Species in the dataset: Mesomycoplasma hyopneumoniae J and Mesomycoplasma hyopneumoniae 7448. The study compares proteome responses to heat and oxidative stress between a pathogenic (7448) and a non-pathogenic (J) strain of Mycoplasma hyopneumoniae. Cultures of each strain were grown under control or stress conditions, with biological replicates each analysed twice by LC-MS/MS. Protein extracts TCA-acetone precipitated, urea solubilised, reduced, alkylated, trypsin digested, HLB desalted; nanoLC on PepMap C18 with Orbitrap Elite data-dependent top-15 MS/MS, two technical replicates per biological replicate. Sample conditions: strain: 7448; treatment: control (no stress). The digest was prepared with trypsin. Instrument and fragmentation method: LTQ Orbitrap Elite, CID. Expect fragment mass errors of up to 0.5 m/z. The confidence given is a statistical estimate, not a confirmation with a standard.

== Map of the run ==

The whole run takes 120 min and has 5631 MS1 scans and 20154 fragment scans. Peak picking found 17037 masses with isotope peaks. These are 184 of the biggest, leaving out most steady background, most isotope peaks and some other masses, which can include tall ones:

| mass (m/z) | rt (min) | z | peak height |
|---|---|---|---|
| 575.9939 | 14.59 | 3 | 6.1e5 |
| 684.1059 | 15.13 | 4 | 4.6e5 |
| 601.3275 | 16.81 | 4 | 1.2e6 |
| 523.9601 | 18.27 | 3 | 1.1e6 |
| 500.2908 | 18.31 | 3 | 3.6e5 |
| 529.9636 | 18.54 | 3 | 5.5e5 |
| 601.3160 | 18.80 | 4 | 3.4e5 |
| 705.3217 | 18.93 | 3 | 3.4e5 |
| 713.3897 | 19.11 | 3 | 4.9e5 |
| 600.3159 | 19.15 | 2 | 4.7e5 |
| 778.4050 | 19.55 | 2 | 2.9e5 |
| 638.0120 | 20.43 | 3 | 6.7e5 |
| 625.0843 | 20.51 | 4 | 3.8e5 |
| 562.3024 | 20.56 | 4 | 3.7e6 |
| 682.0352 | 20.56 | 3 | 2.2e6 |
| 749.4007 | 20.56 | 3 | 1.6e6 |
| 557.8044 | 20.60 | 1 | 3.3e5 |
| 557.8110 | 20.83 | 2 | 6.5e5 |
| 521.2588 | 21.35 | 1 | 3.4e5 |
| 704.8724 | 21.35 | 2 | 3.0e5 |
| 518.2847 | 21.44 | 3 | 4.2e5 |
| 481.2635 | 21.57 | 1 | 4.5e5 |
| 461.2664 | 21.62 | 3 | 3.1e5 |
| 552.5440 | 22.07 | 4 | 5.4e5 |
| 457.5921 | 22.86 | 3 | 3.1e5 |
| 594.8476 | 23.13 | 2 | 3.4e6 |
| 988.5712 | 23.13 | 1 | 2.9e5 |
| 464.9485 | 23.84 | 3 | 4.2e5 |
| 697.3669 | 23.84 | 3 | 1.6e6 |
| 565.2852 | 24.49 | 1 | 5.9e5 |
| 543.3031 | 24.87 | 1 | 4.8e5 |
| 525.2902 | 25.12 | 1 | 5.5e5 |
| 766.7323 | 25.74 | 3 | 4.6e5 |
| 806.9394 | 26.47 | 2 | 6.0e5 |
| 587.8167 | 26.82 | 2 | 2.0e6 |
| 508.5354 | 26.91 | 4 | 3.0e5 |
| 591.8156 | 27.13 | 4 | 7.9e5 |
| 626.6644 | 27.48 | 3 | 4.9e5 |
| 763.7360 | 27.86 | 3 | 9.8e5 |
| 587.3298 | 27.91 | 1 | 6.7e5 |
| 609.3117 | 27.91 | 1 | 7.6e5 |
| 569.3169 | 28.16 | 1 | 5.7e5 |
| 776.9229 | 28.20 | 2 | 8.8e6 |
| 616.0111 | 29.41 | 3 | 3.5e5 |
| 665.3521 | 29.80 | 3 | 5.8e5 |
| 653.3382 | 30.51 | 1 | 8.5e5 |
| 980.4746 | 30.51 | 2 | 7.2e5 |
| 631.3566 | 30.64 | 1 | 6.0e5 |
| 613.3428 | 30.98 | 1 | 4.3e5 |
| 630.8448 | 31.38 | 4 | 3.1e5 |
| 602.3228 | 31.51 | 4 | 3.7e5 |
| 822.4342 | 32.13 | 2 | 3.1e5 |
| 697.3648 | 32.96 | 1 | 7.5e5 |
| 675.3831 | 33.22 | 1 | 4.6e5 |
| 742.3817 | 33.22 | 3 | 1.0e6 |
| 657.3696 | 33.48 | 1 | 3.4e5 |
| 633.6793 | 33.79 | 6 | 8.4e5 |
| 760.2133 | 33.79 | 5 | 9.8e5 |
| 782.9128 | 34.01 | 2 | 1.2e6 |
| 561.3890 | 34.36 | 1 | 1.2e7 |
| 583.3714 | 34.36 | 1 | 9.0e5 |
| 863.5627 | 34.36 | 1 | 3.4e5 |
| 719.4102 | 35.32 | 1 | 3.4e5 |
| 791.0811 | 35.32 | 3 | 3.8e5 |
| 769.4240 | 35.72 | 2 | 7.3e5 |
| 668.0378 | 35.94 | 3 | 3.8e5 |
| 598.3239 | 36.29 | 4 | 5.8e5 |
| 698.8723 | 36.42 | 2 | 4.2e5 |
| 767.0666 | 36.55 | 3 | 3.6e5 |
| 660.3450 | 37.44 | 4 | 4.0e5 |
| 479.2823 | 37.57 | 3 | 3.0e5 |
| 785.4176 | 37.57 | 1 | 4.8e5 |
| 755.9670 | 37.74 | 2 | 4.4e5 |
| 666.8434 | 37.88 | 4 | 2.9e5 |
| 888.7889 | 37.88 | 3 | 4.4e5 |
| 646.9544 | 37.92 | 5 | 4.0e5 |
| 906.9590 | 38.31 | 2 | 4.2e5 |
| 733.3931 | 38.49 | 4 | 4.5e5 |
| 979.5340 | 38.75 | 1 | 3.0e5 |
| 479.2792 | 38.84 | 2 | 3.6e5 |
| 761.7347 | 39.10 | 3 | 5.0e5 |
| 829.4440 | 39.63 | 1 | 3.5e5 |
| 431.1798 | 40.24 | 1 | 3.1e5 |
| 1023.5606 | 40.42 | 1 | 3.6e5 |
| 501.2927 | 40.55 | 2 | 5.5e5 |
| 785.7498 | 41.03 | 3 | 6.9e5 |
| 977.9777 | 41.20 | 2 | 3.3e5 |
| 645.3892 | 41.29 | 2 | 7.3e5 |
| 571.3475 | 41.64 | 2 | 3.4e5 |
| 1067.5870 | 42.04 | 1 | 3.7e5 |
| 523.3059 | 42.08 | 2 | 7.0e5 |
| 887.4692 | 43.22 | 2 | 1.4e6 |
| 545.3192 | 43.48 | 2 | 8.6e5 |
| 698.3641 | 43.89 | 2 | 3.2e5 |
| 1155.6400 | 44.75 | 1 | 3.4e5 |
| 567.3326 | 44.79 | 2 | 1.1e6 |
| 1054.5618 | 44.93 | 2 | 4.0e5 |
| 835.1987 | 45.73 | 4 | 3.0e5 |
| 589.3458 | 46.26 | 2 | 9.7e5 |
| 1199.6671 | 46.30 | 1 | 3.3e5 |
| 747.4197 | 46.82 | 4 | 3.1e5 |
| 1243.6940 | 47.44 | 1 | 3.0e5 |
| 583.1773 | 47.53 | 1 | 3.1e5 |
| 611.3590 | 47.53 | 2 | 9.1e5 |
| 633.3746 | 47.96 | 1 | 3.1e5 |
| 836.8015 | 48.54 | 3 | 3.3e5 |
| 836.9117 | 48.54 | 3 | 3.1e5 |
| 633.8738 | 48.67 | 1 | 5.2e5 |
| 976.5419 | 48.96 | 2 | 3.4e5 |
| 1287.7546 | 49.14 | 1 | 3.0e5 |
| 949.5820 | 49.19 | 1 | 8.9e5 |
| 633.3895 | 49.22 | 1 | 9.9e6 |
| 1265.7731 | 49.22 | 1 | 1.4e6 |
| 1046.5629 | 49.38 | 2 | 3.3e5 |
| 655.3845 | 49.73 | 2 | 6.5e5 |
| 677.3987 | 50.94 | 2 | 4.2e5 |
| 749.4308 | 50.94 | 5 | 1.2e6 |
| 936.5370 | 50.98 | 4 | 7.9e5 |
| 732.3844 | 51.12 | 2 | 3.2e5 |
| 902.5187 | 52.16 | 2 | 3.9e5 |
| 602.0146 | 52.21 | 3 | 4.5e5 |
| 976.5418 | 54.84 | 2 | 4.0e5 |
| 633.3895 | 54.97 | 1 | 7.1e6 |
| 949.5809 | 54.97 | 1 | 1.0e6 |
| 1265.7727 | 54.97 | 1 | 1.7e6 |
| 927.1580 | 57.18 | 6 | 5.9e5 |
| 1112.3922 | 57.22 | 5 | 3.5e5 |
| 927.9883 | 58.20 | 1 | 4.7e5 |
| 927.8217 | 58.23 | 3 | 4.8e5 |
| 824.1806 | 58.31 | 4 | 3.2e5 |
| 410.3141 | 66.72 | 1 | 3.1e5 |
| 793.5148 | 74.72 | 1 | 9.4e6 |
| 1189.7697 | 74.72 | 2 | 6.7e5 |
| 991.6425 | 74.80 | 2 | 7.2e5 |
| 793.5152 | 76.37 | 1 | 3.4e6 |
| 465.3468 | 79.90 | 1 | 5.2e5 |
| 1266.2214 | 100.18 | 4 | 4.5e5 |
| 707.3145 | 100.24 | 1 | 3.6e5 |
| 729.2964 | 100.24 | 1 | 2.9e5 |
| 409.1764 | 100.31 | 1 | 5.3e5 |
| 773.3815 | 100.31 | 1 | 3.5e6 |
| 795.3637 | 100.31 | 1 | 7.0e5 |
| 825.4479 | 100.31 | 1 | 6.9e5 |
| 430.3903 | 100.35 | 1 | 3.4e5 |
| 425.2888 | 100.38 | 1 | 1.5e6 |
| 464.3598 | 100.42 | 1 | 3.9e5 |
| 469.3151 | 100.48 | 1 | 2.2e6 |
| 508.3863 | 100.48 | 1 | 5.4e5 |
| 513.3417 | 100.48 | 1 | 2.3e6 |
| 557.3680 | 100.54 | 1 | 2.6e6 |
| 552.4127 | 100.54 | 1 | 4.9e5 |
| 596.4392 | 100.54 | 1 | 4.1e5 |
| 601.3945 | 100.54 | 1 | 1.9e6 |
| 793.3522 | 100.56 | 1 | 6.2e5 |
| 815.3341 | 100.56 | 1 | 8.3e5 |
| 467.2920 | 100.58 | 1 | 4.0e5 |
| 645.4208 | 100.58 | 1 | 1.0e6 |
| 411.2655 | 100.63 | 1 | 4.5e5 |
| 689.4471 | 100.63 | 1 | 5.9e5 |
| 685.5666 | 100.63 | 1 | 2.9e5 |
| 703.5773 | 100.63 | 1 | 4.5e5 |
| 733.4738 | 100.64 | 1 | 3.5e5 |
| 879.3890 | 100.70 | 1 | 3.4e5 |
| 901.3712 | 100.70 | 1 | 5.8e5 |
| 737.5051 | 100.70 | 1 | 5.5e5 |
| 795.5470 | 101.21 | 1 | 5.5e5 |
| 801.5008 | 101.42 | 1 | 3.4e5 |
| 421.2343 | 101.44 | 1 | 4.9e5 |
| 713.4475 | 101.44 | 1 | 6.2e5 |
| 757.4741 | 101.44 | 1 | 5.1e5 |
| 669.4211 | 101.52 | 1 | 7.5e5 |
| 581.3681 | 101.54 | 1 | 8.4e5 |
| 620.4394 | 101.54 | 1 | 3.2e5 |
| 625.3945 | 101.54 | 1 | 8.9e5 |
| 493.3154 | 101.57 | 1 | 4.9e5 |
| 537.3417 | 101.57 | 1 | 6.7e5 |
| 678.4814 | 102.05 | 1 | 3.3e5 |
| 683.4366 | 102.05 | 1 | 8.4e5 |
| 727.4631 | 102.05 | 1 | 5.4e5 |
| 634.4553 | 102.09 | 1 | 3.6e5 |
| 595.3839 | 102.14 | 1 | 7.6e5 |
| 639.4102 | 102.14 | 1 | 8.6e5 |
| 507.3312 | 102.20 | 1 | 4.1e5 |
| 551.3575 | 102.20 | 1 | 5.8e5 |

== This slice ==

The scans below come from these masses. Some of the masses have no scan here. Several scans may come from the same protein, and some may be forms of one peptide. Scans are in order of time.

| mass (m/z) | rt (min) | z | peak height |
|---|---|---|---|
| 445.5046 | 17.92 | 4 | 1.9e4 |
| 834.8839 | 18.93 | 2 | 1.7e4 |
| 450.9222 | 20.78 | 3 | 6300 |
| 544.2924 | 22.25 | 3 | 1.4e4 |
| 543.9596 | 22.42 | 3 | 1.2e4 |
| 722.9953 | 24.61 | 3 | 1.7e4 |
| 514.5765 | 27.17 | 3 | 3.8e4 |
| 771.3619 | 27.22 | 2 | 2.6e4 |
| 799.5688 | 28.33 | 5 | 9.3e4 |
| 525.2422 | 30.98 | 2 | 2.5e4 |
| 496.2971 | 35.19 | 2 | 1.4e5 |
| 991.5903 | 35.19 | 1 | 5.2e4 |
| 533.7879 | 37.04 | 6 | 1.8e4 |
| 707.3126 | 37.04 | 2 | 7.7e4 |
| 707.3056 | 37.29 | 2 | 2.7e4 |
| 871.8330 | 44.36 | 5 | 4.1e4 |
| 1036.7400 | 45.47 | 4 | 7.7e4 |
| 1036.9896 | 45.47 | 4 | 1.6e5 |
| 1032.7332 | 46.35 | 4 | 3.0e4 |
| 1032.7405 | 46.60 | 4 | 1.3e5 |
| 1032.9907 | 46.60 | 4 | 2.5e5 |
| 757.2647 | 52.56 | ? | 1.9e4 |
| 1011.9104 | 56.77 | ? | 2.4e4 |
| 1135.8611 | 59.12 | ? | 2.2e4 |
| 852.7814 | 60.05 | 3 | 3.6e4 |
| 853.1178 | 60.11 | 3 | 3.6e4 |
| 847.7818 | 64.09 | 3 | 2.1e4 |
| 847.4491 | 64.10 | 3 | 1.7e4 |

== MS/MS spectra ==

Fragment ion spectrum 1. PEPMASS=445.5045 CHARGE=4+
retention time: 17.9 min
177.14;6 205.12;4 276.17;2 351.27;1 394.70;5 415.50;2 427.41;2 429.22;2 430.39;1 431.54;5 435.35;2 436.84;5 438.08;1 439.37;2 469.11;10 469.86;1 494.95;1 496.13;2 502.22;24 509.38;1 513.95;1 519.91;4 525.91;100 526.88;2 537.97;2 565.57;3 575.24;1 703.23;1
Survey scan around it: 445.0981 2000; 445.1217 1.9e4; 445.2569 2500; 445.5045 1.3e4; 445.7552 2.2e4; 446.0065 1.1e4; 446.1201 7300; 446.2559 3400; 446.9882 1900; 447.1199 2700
Call: GFAVFKGDKLLNDKAR
Posterior probability: 0.90
Protein: P76 membrane protein (MHP7448_0497, Q4A7M6)
Peak labels: {"a(2)": 177.14, "b(2)": 205.12, "y(12)^3+": 469.11, "y(13)^3+": 502.22, "y(14)^3+": 525.91, "y(10)^2+": 565.57}

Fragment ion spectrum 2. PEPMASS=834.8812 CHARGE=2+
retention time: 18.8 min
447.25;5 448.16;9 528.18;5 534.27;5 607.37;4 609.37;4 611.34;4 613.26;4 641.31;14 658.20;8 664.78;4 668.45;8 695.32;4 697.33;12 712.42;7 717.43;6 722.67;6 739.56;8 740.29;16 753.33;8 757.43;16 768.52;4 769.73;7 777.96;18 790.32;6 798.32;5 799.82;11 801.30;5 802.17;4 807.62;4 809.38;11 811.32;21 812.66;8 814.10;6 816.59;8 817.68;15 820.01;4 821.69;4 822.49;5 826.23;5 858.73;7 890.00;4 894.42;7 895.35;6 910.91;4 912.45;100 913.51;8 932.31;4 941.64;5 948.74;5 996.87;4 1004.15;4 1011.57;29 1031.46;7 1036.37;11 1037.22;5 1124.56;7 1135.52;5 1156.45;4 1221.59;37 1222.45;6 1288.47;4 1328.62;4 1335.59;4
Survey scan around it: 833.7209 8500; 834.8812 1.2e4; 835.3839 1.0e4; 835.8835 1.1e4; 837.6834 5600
Call: MSDNPLVTNYSGNEK
Posterior probability: 0.99
Protein: Prolipoprotein p65 (MHP7448_0656, Q4A771)
Peak labels: {"y(4)": 447.25, "b(4)": 448.16, "b(5)-NH3": 528.18, "y(5)": 534.27, "y(11)^2+": 611.34, "b(6)-NH3": 641.31, "b(6)": 658.20, "y(12)^2+": 668.45, "y(6)": 697.33, "b(7)-NH3": 740.29, "b(7)": 757.43, "y(7)": 811.32, "y(8)-H2O": 894.42, "y(8)": 912.45, "y(8) iso1": 913.51, "y(9)": 1011.57, "y(10)": 1124.56, "b(10)": 1135.52, "y(11)": 1221.59, "y(12)": 1335.59}

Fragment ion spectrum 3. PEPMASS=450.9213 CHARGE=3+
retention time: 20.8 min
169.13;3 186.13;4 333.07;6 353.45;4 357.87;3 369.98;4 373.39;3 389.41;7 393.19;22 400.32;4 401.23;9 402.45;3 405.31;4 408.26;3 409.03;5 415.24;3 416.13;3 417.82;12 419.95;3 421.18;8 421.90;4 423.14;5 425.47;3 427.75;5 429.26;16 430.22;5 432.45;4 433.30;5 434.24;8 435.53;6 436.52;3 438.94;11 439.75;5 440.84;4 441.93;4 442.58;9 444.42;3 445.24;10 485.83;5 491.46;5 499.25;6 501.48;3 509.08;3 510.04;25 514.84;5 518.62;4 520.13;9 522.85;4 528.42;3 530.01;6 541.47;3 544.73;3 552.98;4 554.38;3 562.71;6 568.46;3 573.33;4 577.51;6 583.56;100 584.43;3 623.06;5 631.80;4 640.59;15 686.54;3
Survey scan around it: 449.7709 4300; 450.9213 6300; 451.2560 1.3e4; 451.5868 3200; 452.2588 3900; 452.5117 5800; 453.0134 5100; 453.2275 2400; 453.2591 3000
Call: ANFLAEKGM[Oxidation]LLK
Posterior probability: 0.99
Protein: Prolipoprotein p65 (MHP7448_0656, Q4A771)
Peak labels: {"b(2)": 186.13, "b(3)": 333.07, "y(7)^2+": 417.82, "b(4)-NH3": 429.26, "b(4)-NH3 iso1": 430.22, "precursor-H2O^3+": 445.24, "y(9)^2+": 510.04, "y(4)": 520.13, "y(10)^2+": 583.56, "y(11)^2+": 640.59}

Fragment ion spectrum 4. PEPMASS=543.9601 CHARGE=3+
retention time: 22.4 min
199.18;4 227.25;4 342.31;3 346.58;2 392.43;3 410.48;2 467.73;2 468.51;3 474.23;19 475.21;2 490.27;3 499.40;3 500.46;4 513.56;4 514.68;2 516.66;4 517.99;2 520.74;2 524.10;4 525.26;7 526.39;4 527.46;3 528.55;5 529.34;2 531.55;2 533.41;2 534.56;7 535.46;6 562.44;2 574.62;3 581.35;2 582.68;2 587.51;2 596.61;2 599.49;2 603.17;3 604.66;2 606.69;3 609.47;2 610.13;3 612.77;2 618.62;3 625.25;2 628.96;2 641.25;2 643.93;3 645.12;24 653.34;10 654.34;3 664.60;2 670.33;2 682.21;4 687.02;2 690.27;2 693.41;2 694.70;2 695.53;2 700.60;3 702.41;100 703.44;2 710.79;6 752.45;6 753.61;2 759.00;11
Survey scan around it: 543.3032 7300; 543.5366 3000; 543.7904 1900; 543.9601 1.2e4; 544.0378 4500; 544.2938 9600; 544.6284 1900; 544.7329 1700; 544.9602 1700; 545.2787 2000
Call: LLDPNERANFLAEK
Posterior probability: 0.60
Protein: Prolipoprotein p65 (MHP7448_0656, Q4A771), if the peptide is right
Peak labels: {"a(2)": 199.18, "b(2)": 227.25, "b(3)": 342.31, "y(11)^2+": 645.12, "b(6)": 682.21, "y(12)^2+": 702.41, "y(13)^2+": 759.00}

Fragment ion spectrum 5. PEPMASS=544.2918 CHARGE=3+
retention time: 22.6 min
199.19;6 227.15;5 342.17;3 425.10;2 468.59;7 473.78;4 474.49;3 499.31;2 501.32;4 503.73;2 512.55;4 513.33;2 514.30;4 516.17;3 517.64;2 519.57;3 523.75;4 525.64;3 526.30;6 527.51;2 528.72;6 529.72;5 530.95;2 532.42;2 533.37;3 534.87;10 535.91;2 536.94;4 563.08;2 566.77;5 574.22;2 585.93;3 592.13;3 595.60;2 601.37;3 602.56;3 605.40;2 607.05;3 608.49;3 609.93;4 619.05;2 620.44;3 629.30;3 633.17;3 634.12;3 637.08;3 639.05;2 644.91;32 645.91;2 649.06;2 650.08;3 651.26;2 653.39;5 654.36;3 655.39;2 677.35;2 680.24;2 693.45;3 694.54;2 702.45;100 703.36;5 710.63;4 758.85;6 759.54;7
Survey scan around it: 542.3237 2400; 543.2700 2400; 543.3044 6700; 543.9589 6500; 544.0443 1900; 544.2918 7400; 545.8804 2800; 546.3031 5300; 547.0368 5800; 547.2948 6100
Call: LLDPNERANFLAEK at M+1
Posterior probability: 0.80
Protein: Prolipoprotein p65 (MHP7448_0656, Q4A771), if the peptide is right
Peak labels: {"b(2)": 227.15, "b(3)": 342.17, "y(11)^2+": 644.91, "y(12)^2+": 702.45}

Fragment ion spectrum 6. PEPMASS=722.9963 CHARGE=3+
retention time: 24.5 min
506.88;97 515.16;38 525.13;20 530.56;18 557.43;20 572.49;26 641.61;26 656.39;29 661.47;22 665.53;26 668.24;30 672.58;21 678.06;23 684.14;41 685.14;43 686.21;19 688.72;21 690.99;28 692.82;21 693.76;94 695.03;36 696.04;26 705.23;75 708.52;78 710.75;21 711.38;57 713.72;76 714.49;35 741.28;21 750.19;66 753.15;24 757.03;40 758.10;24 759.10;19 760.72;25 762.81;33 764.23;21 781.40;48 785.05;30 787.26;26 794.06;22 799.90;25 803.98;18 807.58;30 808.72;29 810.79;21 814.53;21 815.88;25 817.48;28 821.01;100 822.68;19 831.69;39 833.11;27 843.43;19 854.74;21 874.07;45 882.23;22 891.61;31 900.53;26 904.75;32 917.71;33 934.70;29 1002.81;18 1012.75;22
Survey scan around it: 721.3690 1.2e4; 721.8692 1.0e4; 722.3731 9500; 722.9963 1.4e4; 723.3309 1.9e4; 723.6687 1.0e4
Call: GFDYGQIGDTTPQASNPQDR
Posterior probability: 0.90
Protein: P76 membrane protein (MHP7448_0497, Q4A7M6)
Peak labels: {"y(4)": 515.16, "y(10)^2+": 557.43, "y(12)^2+": 665.53, "b(6)": 668.24, "b(13)^2+": 690.99, "y(13)^2+": 693.76, "y(14)^2+": 750.19, "b(7)": 781.40, "y(7)": 787.26, "y(15)^2+": 814.53}

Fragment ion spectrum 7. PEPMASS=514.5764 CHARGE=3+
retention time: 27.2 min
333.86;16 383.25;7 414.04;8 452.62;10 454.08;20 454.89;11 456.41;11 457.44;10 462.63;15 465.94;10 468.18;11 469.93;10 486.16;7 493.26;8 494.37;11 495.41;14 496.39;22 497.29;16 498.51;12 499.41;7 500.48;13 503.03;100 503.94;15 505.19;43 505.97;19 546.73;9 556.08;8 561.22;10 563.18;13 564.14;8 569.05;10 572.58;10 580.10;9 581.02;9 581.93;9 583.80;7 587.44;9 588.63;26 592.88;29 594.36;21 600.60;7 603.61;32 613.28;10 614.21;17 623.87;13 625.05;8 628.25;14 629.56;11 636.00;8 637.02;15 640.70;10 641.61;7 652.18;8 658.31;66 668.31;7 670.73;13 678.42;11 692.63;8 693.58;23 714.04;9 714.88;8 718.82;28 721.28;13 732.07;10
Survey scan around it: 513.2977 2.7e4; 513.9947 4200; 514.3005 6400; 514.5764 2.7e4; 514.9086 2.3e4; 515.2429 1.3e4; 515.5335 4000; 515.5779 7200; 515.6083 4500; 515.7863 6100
Call: KAFMDQYFKNYS
Posterior probability: 0.95
Protein: P76 membrane protein (MHP7448_0497, Q4A7M6)
Peak labels: {"y(3)": 383.25, "y(5)": 658.31, "b(11)^2+": 718.82, "b(6)": 721.28}

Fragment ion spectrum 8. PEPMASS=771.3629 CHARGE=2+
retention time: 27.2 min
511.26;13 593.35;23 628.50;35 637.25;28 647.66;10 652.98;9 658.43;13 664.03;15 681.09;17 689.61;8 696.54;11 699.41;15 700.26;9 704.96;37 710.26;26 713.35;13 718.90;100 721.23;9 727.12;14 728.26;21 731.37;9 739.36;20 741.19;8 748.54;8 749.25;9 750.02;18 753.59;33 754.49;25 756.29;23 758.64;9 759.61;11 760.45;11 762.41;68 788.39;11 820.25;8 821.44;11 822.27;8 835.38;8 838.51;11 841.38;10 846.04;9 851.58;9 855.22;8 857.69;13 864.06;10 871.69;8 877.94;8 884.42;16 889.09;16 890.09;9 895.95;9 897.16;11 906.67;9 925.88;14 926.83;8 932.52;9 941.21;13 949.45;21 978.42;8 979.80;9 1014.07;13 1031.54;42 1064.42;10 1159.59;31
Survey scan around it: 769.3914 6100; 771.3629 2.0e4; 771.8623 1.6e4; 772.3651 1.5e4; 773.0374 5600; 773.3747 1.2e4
Call: KAFMDQYFKNYS
Posterior probability: 0.99
Protein: P76 membrane protein (MHP7448_0497, Q4A7M6)
Peak labels: {"y(4)": 511.26, "b(5)": 593.35, "y(5)": 658.43, "b(11)^2+": 718.90, "precursor-H2O^2+": 762.41, "y(6)": 821.44, "b(7)": 884.42, "y(7)": 949.45, "b(8)": 1031.54, "y(8)": 1064.42, "b(9)": 1159.59}

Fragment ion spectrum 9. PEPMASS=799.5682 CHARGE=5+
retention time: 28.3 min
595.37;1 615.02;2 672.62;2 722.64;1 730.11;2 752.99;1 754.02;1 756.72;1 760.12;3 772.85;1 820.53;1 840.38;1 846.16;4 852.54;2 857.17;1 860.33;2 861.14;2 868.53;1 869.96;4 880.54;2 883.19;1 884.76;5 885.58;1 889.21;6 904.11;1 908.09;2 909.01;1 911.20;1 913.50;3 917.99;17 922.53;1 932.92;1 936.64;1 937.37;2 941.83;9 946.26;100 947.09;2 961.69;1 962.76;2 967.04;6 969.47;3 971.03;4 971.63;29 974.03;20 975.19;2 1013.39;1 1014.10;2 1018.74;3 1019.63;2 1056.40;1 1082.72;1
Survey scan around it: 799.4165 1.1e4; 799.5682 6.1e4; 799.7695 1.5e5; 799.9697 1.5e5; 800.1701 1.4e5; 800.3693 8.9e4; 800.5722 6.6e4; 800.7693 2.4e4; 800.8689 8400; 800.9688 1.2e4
Call: LTLDQEEKDDSNAEELKNTTNFDDFDENKPTYSK
Posterior probability: 0.90
Protein: Prolipoprotein p65 (MHP7448_0656, Q4A771)
Peak labels: {"y(10)^2+": 615.02, "b(17)-H2O^2+": 971.03, "y(17)^2+": 1018.74}

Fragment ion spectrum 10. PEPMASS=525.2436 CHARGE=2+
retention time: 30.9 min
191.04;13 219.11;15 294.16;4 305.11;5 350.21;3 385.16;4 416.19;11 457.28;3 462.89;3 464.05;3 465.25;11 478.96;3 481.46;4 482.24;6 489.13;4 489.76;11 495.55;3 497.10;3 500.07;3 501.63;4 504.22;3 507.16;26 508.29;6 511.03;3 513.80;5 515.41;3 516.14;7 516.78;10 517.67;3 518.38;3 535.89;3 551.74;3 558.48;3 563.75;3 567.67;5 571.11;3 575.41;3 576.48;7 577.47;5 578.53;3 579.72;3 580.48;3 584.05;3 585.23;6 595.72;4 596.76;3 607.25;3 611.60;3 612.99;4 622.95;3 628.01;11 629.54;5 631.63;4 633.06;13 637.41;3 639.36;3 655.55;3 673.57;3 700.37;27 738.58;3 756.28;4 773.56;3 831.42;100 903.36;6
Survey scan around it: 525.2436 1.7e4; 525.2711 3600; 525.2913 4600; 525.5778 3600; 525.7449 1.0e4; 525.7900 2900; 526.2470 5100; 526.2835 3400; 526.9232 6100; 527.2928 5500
Call: AFMDQYFK
Posterior probability: 0.99
Protein: P76 membrane protein (MHP7448_0497, Q4A7M6)
Peak labels: {"a(2)": 191.04, "b(2)": 219.11, "y(2)": 294.16, "b(3)": 350.21, "y(6)^2+": 416.19, "y(3)": 457.28, "b(4)": 465.25, "y(7)^2+": 489.76, "y(4)": 585.23, "y(5)": 700.37, "b(6)": 756.28, "y(6)": 831.42, "b(7)": 903.36}

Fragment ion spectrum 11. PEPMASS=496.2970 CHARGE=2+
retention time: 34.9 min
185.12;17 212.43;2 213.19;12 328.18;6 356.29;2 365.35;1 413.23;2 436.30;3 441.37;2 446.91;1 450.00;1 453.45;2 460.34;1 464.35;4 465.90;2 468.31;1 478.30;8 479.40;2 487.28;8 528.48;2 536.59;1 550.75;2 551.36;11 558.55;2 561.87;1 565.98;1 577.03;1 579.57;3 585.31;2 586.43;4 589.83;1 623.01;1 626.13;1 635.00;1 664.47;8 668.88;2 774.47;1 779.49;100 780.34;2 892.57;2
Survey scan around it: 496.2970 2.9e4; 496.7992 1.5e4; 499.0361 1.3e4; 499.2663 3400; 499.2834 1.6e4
Call: VIDLSVFAK
Posterior probability: 0.99
Protein: Prolipoprotein p65 (MHP7448_0656, Q4A771)
Peak labels: {"a(2)": 185.12, "b(2)": 213.19, "b(3)": 328.18, "y(4)": 464.35, "precursor-H2O^2+": 487.28, "y(5)": 551.36, "y(6)": 664.47, "y(7)": 779.49, "y(7) iso1": 780.34}

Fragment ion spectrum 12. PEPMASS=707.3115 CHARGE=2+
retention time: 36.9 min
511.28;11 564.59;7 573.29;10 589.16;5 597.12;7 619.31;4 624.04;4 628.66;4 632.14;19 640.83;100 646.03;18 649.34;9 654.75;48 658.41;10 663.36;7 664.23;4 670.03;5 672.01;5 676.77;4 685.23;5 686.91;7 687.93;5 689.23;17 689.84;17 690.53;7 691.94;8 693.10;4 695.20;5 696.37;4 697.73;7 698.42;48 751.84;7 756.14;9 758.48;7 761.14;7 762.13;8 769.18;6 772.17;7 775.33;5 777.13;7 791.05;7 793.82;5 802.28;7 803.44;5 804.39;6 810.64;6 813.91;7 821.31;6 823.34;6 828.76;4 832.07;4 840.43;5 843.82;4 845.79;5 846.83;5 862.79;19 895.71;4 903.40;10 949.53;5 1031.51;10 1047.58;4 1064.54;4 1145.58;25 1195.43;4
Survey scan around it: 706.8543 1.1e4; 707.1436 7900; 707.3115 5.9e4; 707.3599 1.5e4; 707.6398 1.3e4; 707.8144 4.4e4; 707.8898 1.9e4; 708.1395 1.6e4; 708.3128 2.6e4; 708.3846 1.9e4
Compared with scan 8, the neutral mass is about 128.10 Da lighter. Recurring here: that scan's y(4), y(5), y(7) and y(8). Shifted by that mass, divided by the ion's charge: scan 8's b(8) to 903.40 (b(7) here), b(9) to 1031.51 (b(8) here), b(11)^2+ to 654.75 (b(10)^2+ here).
Call: AFMDQYFKNYS
Posterior probability: 0.99
Protein: P76 membrane protein (MHP7448_0497, Q4A7M6)
Peak labels: {"y(4)": 511.28, "b(9)^2+": 573.29, "b(10)^2+": 654.75, "y(5)": 658.41, "precursor-H2O^2+": 698.42, "y(6)-NH3": 804.39, "b(7)": 903.40, "y(7)": 949.53, "b(8)": 1031.51, "y(8)": 1064.54, "b(9)": 1145.58}

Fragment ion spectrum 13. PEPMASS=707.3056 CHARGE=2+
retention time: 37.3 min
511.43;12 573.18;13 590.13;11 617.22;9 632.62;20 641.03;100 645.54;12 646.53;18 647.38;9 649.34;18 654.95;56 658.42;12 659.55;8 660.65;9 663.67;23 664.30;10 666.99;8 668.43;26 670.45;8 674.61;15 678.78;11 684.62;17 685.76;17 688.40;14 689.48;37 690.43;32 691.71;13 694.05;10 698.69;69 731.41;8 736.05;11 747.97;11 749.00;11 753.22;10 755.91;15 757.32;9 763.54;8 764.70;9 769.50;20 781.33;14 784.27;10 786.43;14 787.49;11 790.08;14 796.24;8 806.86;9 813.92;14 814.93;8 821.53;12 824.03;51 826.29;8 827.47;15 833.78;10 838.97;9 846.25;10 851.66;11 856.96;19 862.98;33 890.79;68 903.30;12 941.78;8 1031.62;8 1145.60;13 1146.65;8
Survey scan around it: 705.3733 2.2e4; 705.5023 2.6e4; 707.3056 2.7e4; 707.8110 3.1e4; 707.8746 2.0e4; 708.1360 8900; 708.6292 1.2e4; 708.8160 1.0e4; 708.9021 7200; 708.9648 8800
Same precursor as scan 12 and at about the same time. The peaks in common include that scan's b(7), b(8), b(9), b(10)^2+, y(4) and y(5).
Call: AFMDQYFKNYS
Posterior probability: 0.90
Protein: P76 membrane protein (MHP7448_0497, Q4A7M6)
Peak labels: {"y(4)": 511.43, "b(10)^2+": 654.95, "y(5)": 658.42, "precursor-H2O^2+": 698.69, "y(6)": 821.53, "b(7)": 903.30, "b(8)": 1031.62, "b(9)": 1145.60, "b(9) iso1": 1146.65}

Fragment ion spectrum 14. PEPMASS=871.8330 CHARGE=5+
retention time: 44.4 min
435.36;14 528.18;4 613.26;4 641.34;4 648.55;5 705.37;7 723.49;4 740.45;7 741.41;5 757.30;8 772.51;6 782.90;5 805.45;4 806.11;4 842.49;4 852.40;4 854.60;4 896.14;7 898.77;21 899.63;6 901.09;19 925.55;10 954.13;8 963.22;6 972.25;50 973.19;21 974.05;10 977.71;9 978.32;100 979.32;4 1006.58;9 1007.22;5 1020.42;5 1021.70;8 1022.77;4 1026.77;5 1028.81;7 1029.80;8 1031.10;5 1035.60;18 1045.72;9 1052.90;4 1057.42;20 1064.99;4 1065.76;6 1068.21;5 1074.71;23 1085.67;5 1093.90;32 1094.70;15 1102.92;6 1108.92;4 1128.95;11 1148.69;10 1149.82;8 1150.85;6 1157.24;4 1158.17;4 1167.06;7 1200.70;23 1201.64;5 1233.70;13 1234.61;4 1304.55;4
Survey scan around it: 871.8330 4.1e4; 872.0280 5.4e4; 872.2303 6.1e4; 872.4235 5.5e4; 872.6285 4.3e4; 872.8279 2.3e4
Call: MSDNPLVTNYSGNEKYNEIGSVFGDFNKDSYPGLVEKVK
Posterior probability: 0.90
Protein: Prolipoprotein p65 (MHP7448_0656, Q4A771)
Peak labels: {"y(8)^2+": 435.36, "b(5)-NH3": 528.18, "b(6)-NH3": 641.34, "b(7)": 757.30, "y(7)": 772.51, "b(9) or y(17)^2+": 972.25, "y(19)^2+": 1064.99, "y(20)^2+": 1093.90, "y(30)^3+": 1128.95, "b(21)-H2O^2+": 1148.69, "y(33)^3+": 1233.70}

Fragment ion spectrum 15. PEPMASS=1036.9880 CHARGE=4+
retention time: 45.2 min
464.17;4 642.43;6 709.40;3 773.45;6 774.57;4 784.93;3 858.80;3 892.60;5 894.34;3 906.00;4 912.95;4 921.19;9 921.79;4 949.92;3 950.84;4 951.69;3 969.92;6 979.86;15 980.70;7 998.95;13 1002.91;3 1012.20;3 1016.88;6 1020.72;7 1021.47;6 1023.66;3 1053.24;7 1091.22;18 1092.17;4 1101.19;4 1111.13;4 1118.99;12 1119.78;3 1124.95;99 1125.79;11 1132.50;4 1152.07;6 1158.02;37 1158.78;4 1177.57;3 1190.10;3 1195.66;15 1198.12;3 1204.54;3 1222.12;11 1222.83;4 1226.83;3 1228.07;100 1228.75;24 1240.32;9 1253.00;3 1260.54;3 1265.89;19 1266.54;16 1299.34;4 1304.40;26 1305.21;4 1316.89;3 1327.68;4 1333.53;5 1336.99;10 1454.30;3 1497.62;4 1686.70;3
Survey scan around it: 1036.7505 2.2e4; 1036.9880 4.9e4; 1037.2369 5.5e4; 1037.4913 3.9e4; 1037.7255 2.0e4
Call: M[Oxidation]SDNPLVTNYSGNEKYN[Deamidated]EIGSVFGDFNKDSYPGLVEK
Posterior probability: 0.35
Also possible: M[Oxidation]SDNPLVTNYSGN[Deamidated]EKYNEIGSVFGDFNKDSYPGLVEK, probability 0.25; M[Oxidation]SDNPLVTNYSGNEKYNEIGSVFGDFNKDSYPGLVEK at M+1, probability 0.15; M[Oxidation]SDNPLVTNYSGNEKYNEIGSVFGDFN[Deamidated]KDSYPGLVEK, probability 0.10
Protein: Prolipoprotein p65 (MHP7448_0656, Q4A771)
Peak labels (first sequence): {"b(4)": 464.17, "y(6)": 642.43, "b(7)": 773.45, "y(14)^2+": 784.93, "y(8)": 892.60, "y(18)^2+": 979.86, "y(27)^3+": 998.95, "y(29)^3+": 1091.22, "y(20)^2+": 1101.19, "y(30)-H2O^3+": 1118.99, "y(30)^3+": 1124.95, "y(31)^3+": 1158.02, "y(32)^3+": 1195.66, "y(33)-H2O^3+": 1222.12, "y(33)^3+": 1228.07, "y(22)^2+": 1240.32, "y(34)^3+": 1265.89, "y(23)^2+ or y(35)^3+": 1304.40, "y(26)^2+": 1454.30, "y(30)^2+": 1686.70}

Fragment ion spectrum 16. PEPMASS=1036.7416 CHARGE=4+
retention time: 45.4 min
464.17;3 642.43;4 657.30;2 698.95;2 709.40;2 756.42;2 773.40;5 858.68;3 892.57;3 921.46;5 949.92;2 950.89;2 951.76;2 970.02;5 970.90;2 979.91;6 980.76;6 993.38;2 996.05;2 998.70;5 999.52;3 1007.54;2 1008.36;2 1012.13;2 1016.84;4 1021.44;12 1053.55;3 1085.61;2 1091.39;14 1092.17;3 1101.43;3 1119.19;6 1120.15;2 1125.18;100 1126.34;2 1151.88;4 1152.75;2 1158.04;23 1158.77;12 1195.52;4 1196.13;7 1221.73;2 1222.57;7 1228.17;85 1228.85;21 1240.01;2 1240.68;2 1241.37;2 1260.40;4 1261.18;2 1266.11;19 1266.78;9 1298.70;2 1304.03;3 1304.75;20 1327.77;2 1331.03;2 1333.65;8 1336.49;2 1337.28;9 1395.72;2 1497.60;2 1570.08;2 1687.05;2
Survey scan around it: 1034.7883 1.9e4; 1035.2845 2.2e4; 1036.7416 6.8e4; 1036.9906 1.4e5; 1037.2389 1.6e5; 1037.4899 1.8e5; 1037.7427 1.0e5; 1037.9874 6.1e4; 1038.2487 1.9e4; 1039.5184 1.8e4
Call: M[Oxidation]SDNPLVTNYSGNEKYNEIGSVFGDFNKDSYPGLVEK
Posterior probability: 0.98
Protein: Prolipoprotein p65 (MHP7448_0656, Q4A771)
Peak labels: {"b(4)": 464.17, "y(6)": 642.43, "b(7)": 773.40, "y(15)^2+": 858.68, "y(8)": 892.57, "y(18)^2+": 979.91, "y(27)^3+": 998.70, "y(21)^2+": 1158.04, "y(32)^3+": 1195.52}

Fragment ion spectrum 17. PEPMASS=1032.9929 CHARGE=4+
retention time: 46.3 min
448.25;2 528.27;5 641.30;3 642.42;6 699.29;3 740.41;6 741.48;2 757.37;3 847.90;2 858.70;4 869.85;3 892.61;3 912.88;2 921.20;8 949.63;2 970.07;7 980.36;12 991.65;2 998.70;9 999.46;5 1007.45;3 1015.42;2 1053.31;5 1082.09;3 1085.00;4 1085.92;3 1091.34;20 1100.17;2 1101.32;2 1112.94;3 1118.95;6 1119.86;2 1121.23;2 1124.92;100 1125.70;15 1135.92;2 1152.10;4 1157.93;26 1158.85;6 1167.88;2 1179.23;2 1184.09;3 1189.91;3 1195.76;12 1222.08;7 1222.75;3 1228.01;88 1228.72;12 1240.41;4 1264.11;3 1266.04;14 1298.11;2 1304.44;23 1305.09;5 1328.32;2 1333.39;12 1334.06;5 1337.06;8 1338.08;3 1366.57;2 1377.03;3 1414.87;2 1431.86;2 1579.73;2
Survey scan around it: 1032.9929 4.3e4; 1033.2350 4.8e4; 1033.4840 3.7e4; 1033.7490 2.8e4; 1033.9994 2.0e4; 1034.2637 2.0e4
Call: MSDNPLVTNYSGNEKYNEIGSVFGDFN[Deamidated]KDSYPGLVEK
Posterior probability: 0.45
Also possible: MSDNPLVTNYSGNEKYNEIGSVFGDFNKDSYPGLVEK at M+1, probability 0.25; MSDNPLVTNYSGNEKYN[Deamidated]EIGSVFGDFNKDSYPGLVEK, probability 0.15; MSDNPLVTNYSGN[Deamidated]EKYNEIGSVFGDFNKDSYPGLVEK, probability 0.05
Protein: Prolipoprotein p65 (MHP7448_0656, Q4A771)
Peak labels (first sequence): {"b(4)": 448.25, "b(6)-NH3": 641.30, "y(6)": 642.42, "b(7)-NH3": 740.41, "b(7)-NH3 iso1": 741.48, "b(7)": 757.37, "y(8)": 892.61, "y(18)^2+": 980.36, "y(9)": 1007.45, "y(29)^3+": 1091.34, "y(30)^3+": 1124.92, "b(21)^2+ or y(31)^3+": 1157.93, "y(32)^3+ or b(32)^3+": 1195.76, "y(33)^3+": 1228.01, "y(34)^3+": 1266.04, "y(23)^2+ or y(35)^3+": 1304.44, "y(36)^3+": 1333.39, "b(25)^2+": 1366.57}

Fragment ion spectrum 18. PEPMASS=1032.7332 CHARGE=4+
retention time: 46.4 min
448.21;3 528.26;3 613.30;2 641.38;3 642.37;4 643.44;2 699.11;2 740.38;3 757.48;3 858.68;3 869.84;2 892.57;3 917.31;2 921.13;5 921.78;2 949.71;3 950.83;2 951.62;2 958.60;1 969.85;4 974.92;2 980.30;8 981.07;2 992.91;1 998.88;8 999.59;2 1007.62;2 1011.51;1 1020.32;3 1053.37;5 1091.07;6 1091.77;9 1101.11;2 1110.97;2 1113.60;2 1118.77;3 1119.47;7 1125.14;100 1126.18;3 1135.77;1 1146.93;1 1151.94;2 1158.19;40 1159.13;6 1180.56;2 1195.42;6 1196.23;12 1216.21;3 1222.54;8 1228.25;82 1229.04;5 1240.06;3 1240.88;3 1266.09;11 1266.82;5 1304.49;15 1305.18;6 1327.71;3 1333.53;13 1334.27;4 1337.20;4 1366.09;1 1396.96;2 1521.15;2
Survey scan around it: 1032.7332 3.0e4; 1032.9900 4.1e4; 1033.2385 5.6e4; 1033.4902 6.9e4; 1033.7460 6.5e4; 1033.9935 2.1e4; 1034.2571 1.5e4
Relative to scan 16, the neutral mass is about 16.03 Da lighter. The peaks in common include scan 16's y(6), y(8), y(18)^2+ and y(21)^2+. Shifted by that mass: that scan's b(4) to 448.21, b(7) to 757.48.
Call: MSDNPLVTNYSGNEKYNEIGSVFGDFNKDSYPGLVEK
Posterior probability: 0.98
Protein: Prolipoprotein p65 (MHP7448_0656, Q4A771)
Peak labels: {"b(4)": 448.21, "y(6)": 642.37, "y(6) iso1": 643.44, "b(7)-NH3": 740.38, "b(7)": 757.48, "y(8)": 892.57, "y(17)^2+": 951.62, "y(18)^2+": 980.30, "y(21)^2+": 1158.19, "b(11)": 1222.54, "y(34)^3+": 1266.09}

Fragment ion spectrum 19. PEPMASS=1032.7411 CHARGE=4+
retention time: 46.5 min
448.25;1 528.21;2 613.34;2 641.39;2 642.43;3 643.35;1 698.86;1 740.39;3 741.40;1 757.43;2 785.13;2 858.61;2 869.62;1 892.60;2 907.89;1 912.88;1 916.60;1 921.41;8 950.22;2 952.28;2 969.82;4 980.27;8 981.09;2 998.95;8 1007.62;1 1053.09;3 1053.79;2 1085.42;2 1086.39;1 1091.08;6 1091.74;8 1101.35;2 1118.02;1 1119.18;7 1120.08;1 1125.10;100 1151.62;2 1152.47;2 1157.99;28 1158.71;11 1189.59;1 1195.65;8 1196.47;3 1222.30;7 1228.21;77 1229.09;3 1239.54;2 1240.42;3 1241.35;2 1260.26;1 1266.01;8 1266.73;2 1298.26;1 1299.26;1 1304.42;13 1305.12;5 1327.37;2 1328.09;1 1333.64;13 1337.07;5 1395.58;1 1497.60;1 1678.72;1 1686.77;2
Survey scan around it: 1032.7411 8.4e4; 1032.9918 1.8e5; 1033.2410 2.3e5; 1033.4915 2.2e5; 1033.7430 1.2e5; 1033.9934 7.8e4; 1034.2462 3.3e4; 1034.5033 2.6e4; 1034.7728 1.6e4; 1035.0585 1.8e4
The same precursor as scan 18 and at about the same time. Shared peaks include scan 18's b(7), y(6) and y(18)^2+.
Call: MSDNPLVTNYSGNEKYNEIGSVFGDFNKDSYPGLVEK
Posterior probability: 0.98
Protein: Prolipoprotein p65 (MHP7448_0656, Q4A771)
Peak labels: {"y(6)": 642.43, "y(6) iso1": 643.35, "b(7)-NH3": 740.39, "b(7)-NH3 iso1": 741.40, "b(7)": 757.43, "y(18)^2+": 980.27, "y(28)^3+": 1053.09, "y(29)^3+": 1091.08, "y(20)^2+": 1101.35, "y(21)^2+ or b(21)^2+": 1157.99}

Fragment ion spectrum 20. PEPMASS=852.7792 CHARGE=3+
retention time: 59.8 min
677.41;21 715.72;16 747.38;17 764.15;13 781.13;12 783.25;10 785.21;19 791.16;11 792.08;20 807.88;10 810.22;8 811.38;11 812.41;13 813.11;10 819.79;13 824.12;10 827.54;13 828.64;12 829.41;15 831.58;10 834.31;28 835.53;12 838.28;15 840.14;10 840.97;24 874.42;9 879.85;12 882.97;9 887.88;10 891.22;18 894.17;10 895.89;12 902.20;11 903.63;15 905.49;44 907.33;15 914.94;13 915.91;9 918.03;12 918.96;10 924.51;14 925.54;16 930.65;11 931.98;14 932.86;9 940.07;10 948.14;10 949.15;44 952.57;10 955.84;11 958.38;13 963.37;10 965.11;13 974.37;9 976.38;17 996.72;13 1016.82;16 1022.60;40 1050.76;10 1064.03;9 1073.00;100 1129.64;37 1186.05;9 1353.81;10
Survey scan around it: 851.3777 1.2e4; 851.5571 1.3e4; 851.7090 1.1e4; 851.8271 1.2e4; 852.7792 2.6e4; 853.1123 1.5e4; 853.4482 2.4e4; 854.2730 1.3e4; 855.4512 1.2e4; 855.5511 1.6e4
Call: ANLLTM[Oxidation]SVGANDPFLAIFNEFKK
Posterior probability: 0.99
Protein: Prolipoprotein p65 (MHP7448_0656, Q4A771)
Peak labels: {"y(11)^2+": 677.41, "b(7)": 747.38, "b(15)^2+": 781.13, "y(13)^2+": 792.08, "y(6)": 812.41, "y(14)^2+": 827.54, "b(8)-NH3 or y(22)^3+": 829.41, "y(16)^2+": 905.49, "y(7)": 925.54, "y(17)^2+": 949.15, "y(8)": 996.72, "y(18)^2+": 1022.60, "y(19)^2+": 1073.00, "y(20)^2+": 1129.64, "y(11)": 1353.81}

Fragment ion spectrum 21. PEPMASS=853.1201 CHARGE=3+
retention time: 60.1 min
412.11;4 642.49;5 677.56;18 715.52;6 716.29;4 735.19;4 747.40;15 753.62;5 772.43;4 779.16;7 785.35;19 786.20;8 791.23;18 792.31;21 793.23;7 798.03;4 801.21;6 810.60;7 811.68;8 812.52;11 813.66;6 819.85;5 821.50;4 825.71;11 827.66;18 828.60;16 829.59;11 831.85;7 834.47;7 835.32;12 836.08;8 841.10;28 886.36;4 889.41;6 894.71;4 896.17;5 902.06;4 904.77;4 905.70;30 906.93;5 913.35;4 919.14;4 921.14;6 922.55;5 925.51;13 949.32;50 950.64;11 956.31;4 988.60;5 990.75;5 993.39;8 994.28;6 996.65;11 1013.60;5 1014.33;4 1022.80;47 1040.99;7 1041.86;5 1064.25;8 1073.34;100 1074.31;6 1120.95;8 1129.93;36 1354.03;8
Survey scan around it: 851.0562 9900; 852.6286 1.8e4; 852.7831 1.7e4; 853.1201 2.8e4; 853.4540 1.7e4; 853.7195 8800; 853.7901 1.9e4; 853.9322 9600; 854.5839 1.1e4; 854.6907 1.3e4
Call: ANLLTM[Oxidation]SVGANDPFLAIFNEFKK at M+1
Posterior probability: 0.55
Also possible: ANLLTM[Oxidation]SVGAN[Deamidated]DPFLAIFNEFKK, probability 0.45
Protein: Prolipoprotein p65 (MHP7448_0656, Q4A771)
Peak labels (first sequence): {"y(11)^2+": 677.56, "y(12)^2+": 735.19, "b(7)": 747.40, "y(21)^3+": 791.23, "y(13)^2+": 792.31, "y(6)": 812.52, "y(6) iso1": 813.66, "y(14)^2+": 827.66, "y(16)^2+": 905.70, "y(7)": 925.51, "y(17)^2+": 949.32, "y(8)": 996.65, "y(18)-H2O^2+": 1013.60, "y(18)^2+": 1022.80, "y(19)-H2O^2+": 1064.25, "y(19)^2+": 1073.34, "y(20)^2+": 1129.93}

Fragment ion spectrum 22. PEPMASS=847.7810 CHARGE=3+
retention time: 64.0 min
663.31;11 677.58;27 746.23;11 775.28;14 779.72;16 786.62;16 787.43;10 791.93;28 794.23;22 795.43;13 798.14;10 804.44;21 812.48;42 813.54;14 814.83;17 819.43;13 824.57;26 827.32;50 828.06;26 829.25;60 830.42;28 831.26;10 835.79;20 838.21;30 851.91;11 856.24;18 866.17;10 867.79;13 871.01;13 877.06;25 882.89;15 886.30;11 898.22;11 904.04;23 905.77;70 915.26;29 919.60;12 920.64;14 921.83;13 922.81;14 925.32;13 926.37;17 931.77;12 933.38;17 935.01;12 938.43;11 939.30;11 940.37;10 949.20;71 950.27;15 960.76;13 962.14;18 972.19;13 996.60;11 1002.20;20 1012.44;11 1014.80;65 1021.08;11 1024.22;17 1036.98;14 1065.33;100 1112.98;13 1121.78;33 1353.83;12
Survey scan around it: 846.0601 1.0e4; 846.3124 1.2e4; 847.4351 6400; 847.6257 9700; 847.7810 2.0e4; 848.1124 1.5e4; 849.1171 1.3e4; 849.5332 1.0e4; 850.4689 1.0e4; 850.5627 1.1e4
Call: ANLLTMSVGANDPFLAIFNEFKK at M+1
Posterior probability: 0.70
Also possible: AN[Deamidated]LLTMSVGANDPFLAIFNEFKK, probability 0.15
Protein: Prolipoprotein p65 (MHP7448_0656, Q4A771)
Peak labels (first sequence): {"y(11)^2+": 677.58, "y(13)^2+": 791.93, "y(6)": 812.48, "y(6) iso1": 813.54, "y(14)^2+": 827.32, "y(15)^2+ or b(17)-H2O^2+": 856.24, "y(16)^2+": 905.77, "y(7)": 925.32, "b(18)^2+": 938.43, "y(17)^2+": 949.20, "y(8)": 996.60, "y(18)^2+": 1014.80, "y(19)^2+": 1065.33, "y(20)^2+": 1121.78, "y(11)": 1353.83}

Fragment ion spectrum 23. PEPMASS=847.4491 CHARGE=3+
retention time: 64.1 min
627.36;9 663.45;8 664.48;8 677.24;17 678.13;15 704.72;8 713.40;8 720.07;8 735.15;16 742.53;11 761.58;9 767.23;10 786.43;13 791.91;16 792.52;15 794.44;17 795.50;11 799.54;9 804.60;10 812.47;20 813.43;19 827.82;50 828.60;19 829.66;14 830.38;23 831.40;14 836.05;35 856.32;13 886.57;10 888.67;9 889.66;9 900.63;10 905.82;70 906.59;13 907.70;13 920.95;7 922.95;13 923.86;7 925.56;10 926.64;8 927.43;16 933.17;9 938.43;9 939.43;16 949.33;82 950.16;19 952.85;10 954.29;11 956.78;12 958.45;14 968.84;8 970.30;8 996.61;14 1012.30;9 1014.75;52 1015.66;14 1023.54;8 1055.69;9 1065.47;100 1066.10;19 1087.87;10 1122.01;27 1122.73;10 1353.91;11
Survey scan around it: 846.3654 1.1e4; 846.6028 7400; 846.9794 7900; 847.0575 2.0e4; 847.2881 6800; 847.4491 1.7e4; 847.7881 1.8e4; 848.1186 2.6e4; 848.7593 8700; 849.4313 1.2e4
Against scan 20, the neutral mass is about 15.99 Da lighter. The peaks in common include that scan's y(6), y(7), y(8), y(11), y(13)^2+, y(14)^2+, y(16)^2+ and y(17)^2+. Moved by the same mass, divided by the ion's charge: that scan's y(18)^2+ to 1014.75, y(19)^2+ to 1065.47.
Call: ANLLTMSVGANDPFLAIFNEFKK
Posterior probability: 0.99
Protein: Prolipoprotein p65 (MHP7448_0656, Q4A771)
Peak labels: {"b(7)-H2O": 713.40, "y(12)^2+": 735.15, "y(13)^2+": 791.91, "y(6)-H2O": 794.44, "y(6)": 812.47, "y(14)^2+": 827.82, "b(8)": 830.38, "b(8) iso1": 831.40, "y(16)^2+": 905.82, "y(7)": 925.56, "y(7) iso1": 926.64, "b(18)^2+": 938.43, "y(17)^2+": 949.33, "b(10)": 958.45, "y(8)": 996.61, "y(18)^2+": 1014.75, "y(19)^2+": 1065.47, "y(11)": 1353.91}

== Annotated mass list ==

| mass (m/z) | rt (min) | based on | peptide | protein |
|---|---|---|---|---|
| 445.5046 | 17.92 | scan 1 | GFAVFKGDKLLNDKAR | P76 membrane protein (Q4A7M6) |
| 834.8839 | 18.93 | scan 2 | MSDNPLVTNYSGNEK | Prolipoprotein p65 (Q4A771) |
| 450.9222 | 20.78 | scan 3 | ANFLAEKGM[Oxidation]LLK | Prolipoprotein p65 (Q4A771) |
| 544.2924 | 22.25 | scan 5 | LLDPNERANFLAEK at M+1 (uncertain) | Prolipoprotein p65 (Q4A771), if the peptide is right |
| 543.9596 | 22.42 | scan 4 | LLDPNERANFLAEK (uncertain) | Prolipoprotein p65 (Q4A771), if the peptide is right |
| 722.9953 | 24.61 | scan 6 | GFDYGQIGDTTPQASNPQDR | P76 membrane protein (Q4A7M6) |
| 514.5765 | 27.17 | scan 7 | KAFMDQYFKNYS | P76 membrane protein (Q4A7M6) |
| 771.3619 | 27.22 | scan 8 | KAFMDQYFKNYS | P76 membrane protein (Q4A7M6) |
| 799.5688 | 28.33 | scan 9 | LTLDQEEKDDSNAEELKNTTNFDDFDENKPTYSK | Prolipoprotein p65 (Q4A771) |
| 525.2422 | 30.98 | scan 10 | AFMDQYFK | P76 membrane protein (Q4A7M6) |
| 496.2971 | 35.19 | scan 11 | VIDLSVFAK | Prolipoprotein p65 (Q4A771) |
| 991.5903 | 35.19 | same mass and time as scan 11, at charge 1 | VIDLSVFAK | Prolipoprotein p65 (Q4A771) |
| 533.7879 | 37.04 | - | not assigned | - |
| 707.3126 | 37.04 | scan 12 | AFMDQYFKNYS | P76 membrane protein (Q4A7M6) |
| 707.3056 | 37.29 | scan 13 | AFMDQYFKNYS | P76 membrane protein (Q4A7M6) |
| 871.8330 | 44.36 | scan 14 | MSDNPLVTNYSGNEKYNEIGSVFGDFNKDSYPGLVEKVK | Prolipoprotein p65 (Q4A771) |
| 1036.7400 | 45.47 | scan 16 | M[Oxidation]SDNPLVTNYSGNEKYNEIGSVFGDFNKDSYPGLVEK | Prolipoprotein p65 (Q4A771) |
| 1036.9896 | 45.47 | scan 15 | M[Oxidation]SDNPLVTNYSGNEKYN[Deamidated]EIGSVFGDFNKDSYPGLVEK (modification uncertain) | Prolipoprotein p65 (Q4A771) |
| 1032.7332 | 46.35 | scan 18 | MSDNPLVTNYSGNEKYNEIGSVFGDFNKDSYPGLVEK | Prolipoprotein p65 (Q4A771) |
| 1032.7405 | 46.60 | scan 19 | MSDNPLVTNYSGNEKYNEIGSVFGDFNKDSYPGLVEK | Prolipoprotein p65 (Q4A771) |
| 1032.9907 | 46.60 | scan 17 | MSDNPLVTNYSGNEKYNEIGSVFGDFN[Deamidated]KDSYPGLVEK (modification uncertain) | Prolipoprotein p65 (Q4A771) |
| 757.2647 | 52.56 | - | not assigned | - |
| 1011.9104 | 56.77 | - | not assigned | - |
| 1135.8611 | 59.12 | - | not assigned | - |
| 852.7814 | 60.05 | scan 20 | ANLLTM[Oxidation]SVGANDPFLAIFNEFKK | Prolipoprotein p65 (Q4A771) |
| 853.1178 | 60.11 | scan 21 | ANLLTM[Oxidation]SVGANDPFLAIFNEFKK at M+1 (uncertain) | Prolipoprotein p65 (Q4A771) |
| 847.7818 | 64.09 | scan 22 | ANLLTMSVGANDPFLAIFNEFKK at M+1 (modification uncertain) | Prolipoprotein p65 (Q4A771) |
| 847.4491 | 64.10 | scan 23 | ANLLTMSVGANDPFLAIFNEFKK | Prolipoprotein p65 (Q4A771) |

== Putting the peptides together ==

- Scans 1, 6, 7, 8, 10, 12 and 13: 5 peptides of P76 membrane protein (MHP7448_0497, Q4A7M6). These scans cover residues 1363-1382, 1389-1404 and 1409-1420 of its 1420 residues.
- Scans 2, 3, 9, 11, 14, 15, 16, 17, 18, 19, 20, 21, 22 and 23: 7 peptides of Prolipoprotein p65 (MHP7448_0656, Q4A771). These scans cover residues 122-160, 162-184, 206-217 and 341-383 of its 627 residues. Scans 4 and 5 may belong here too.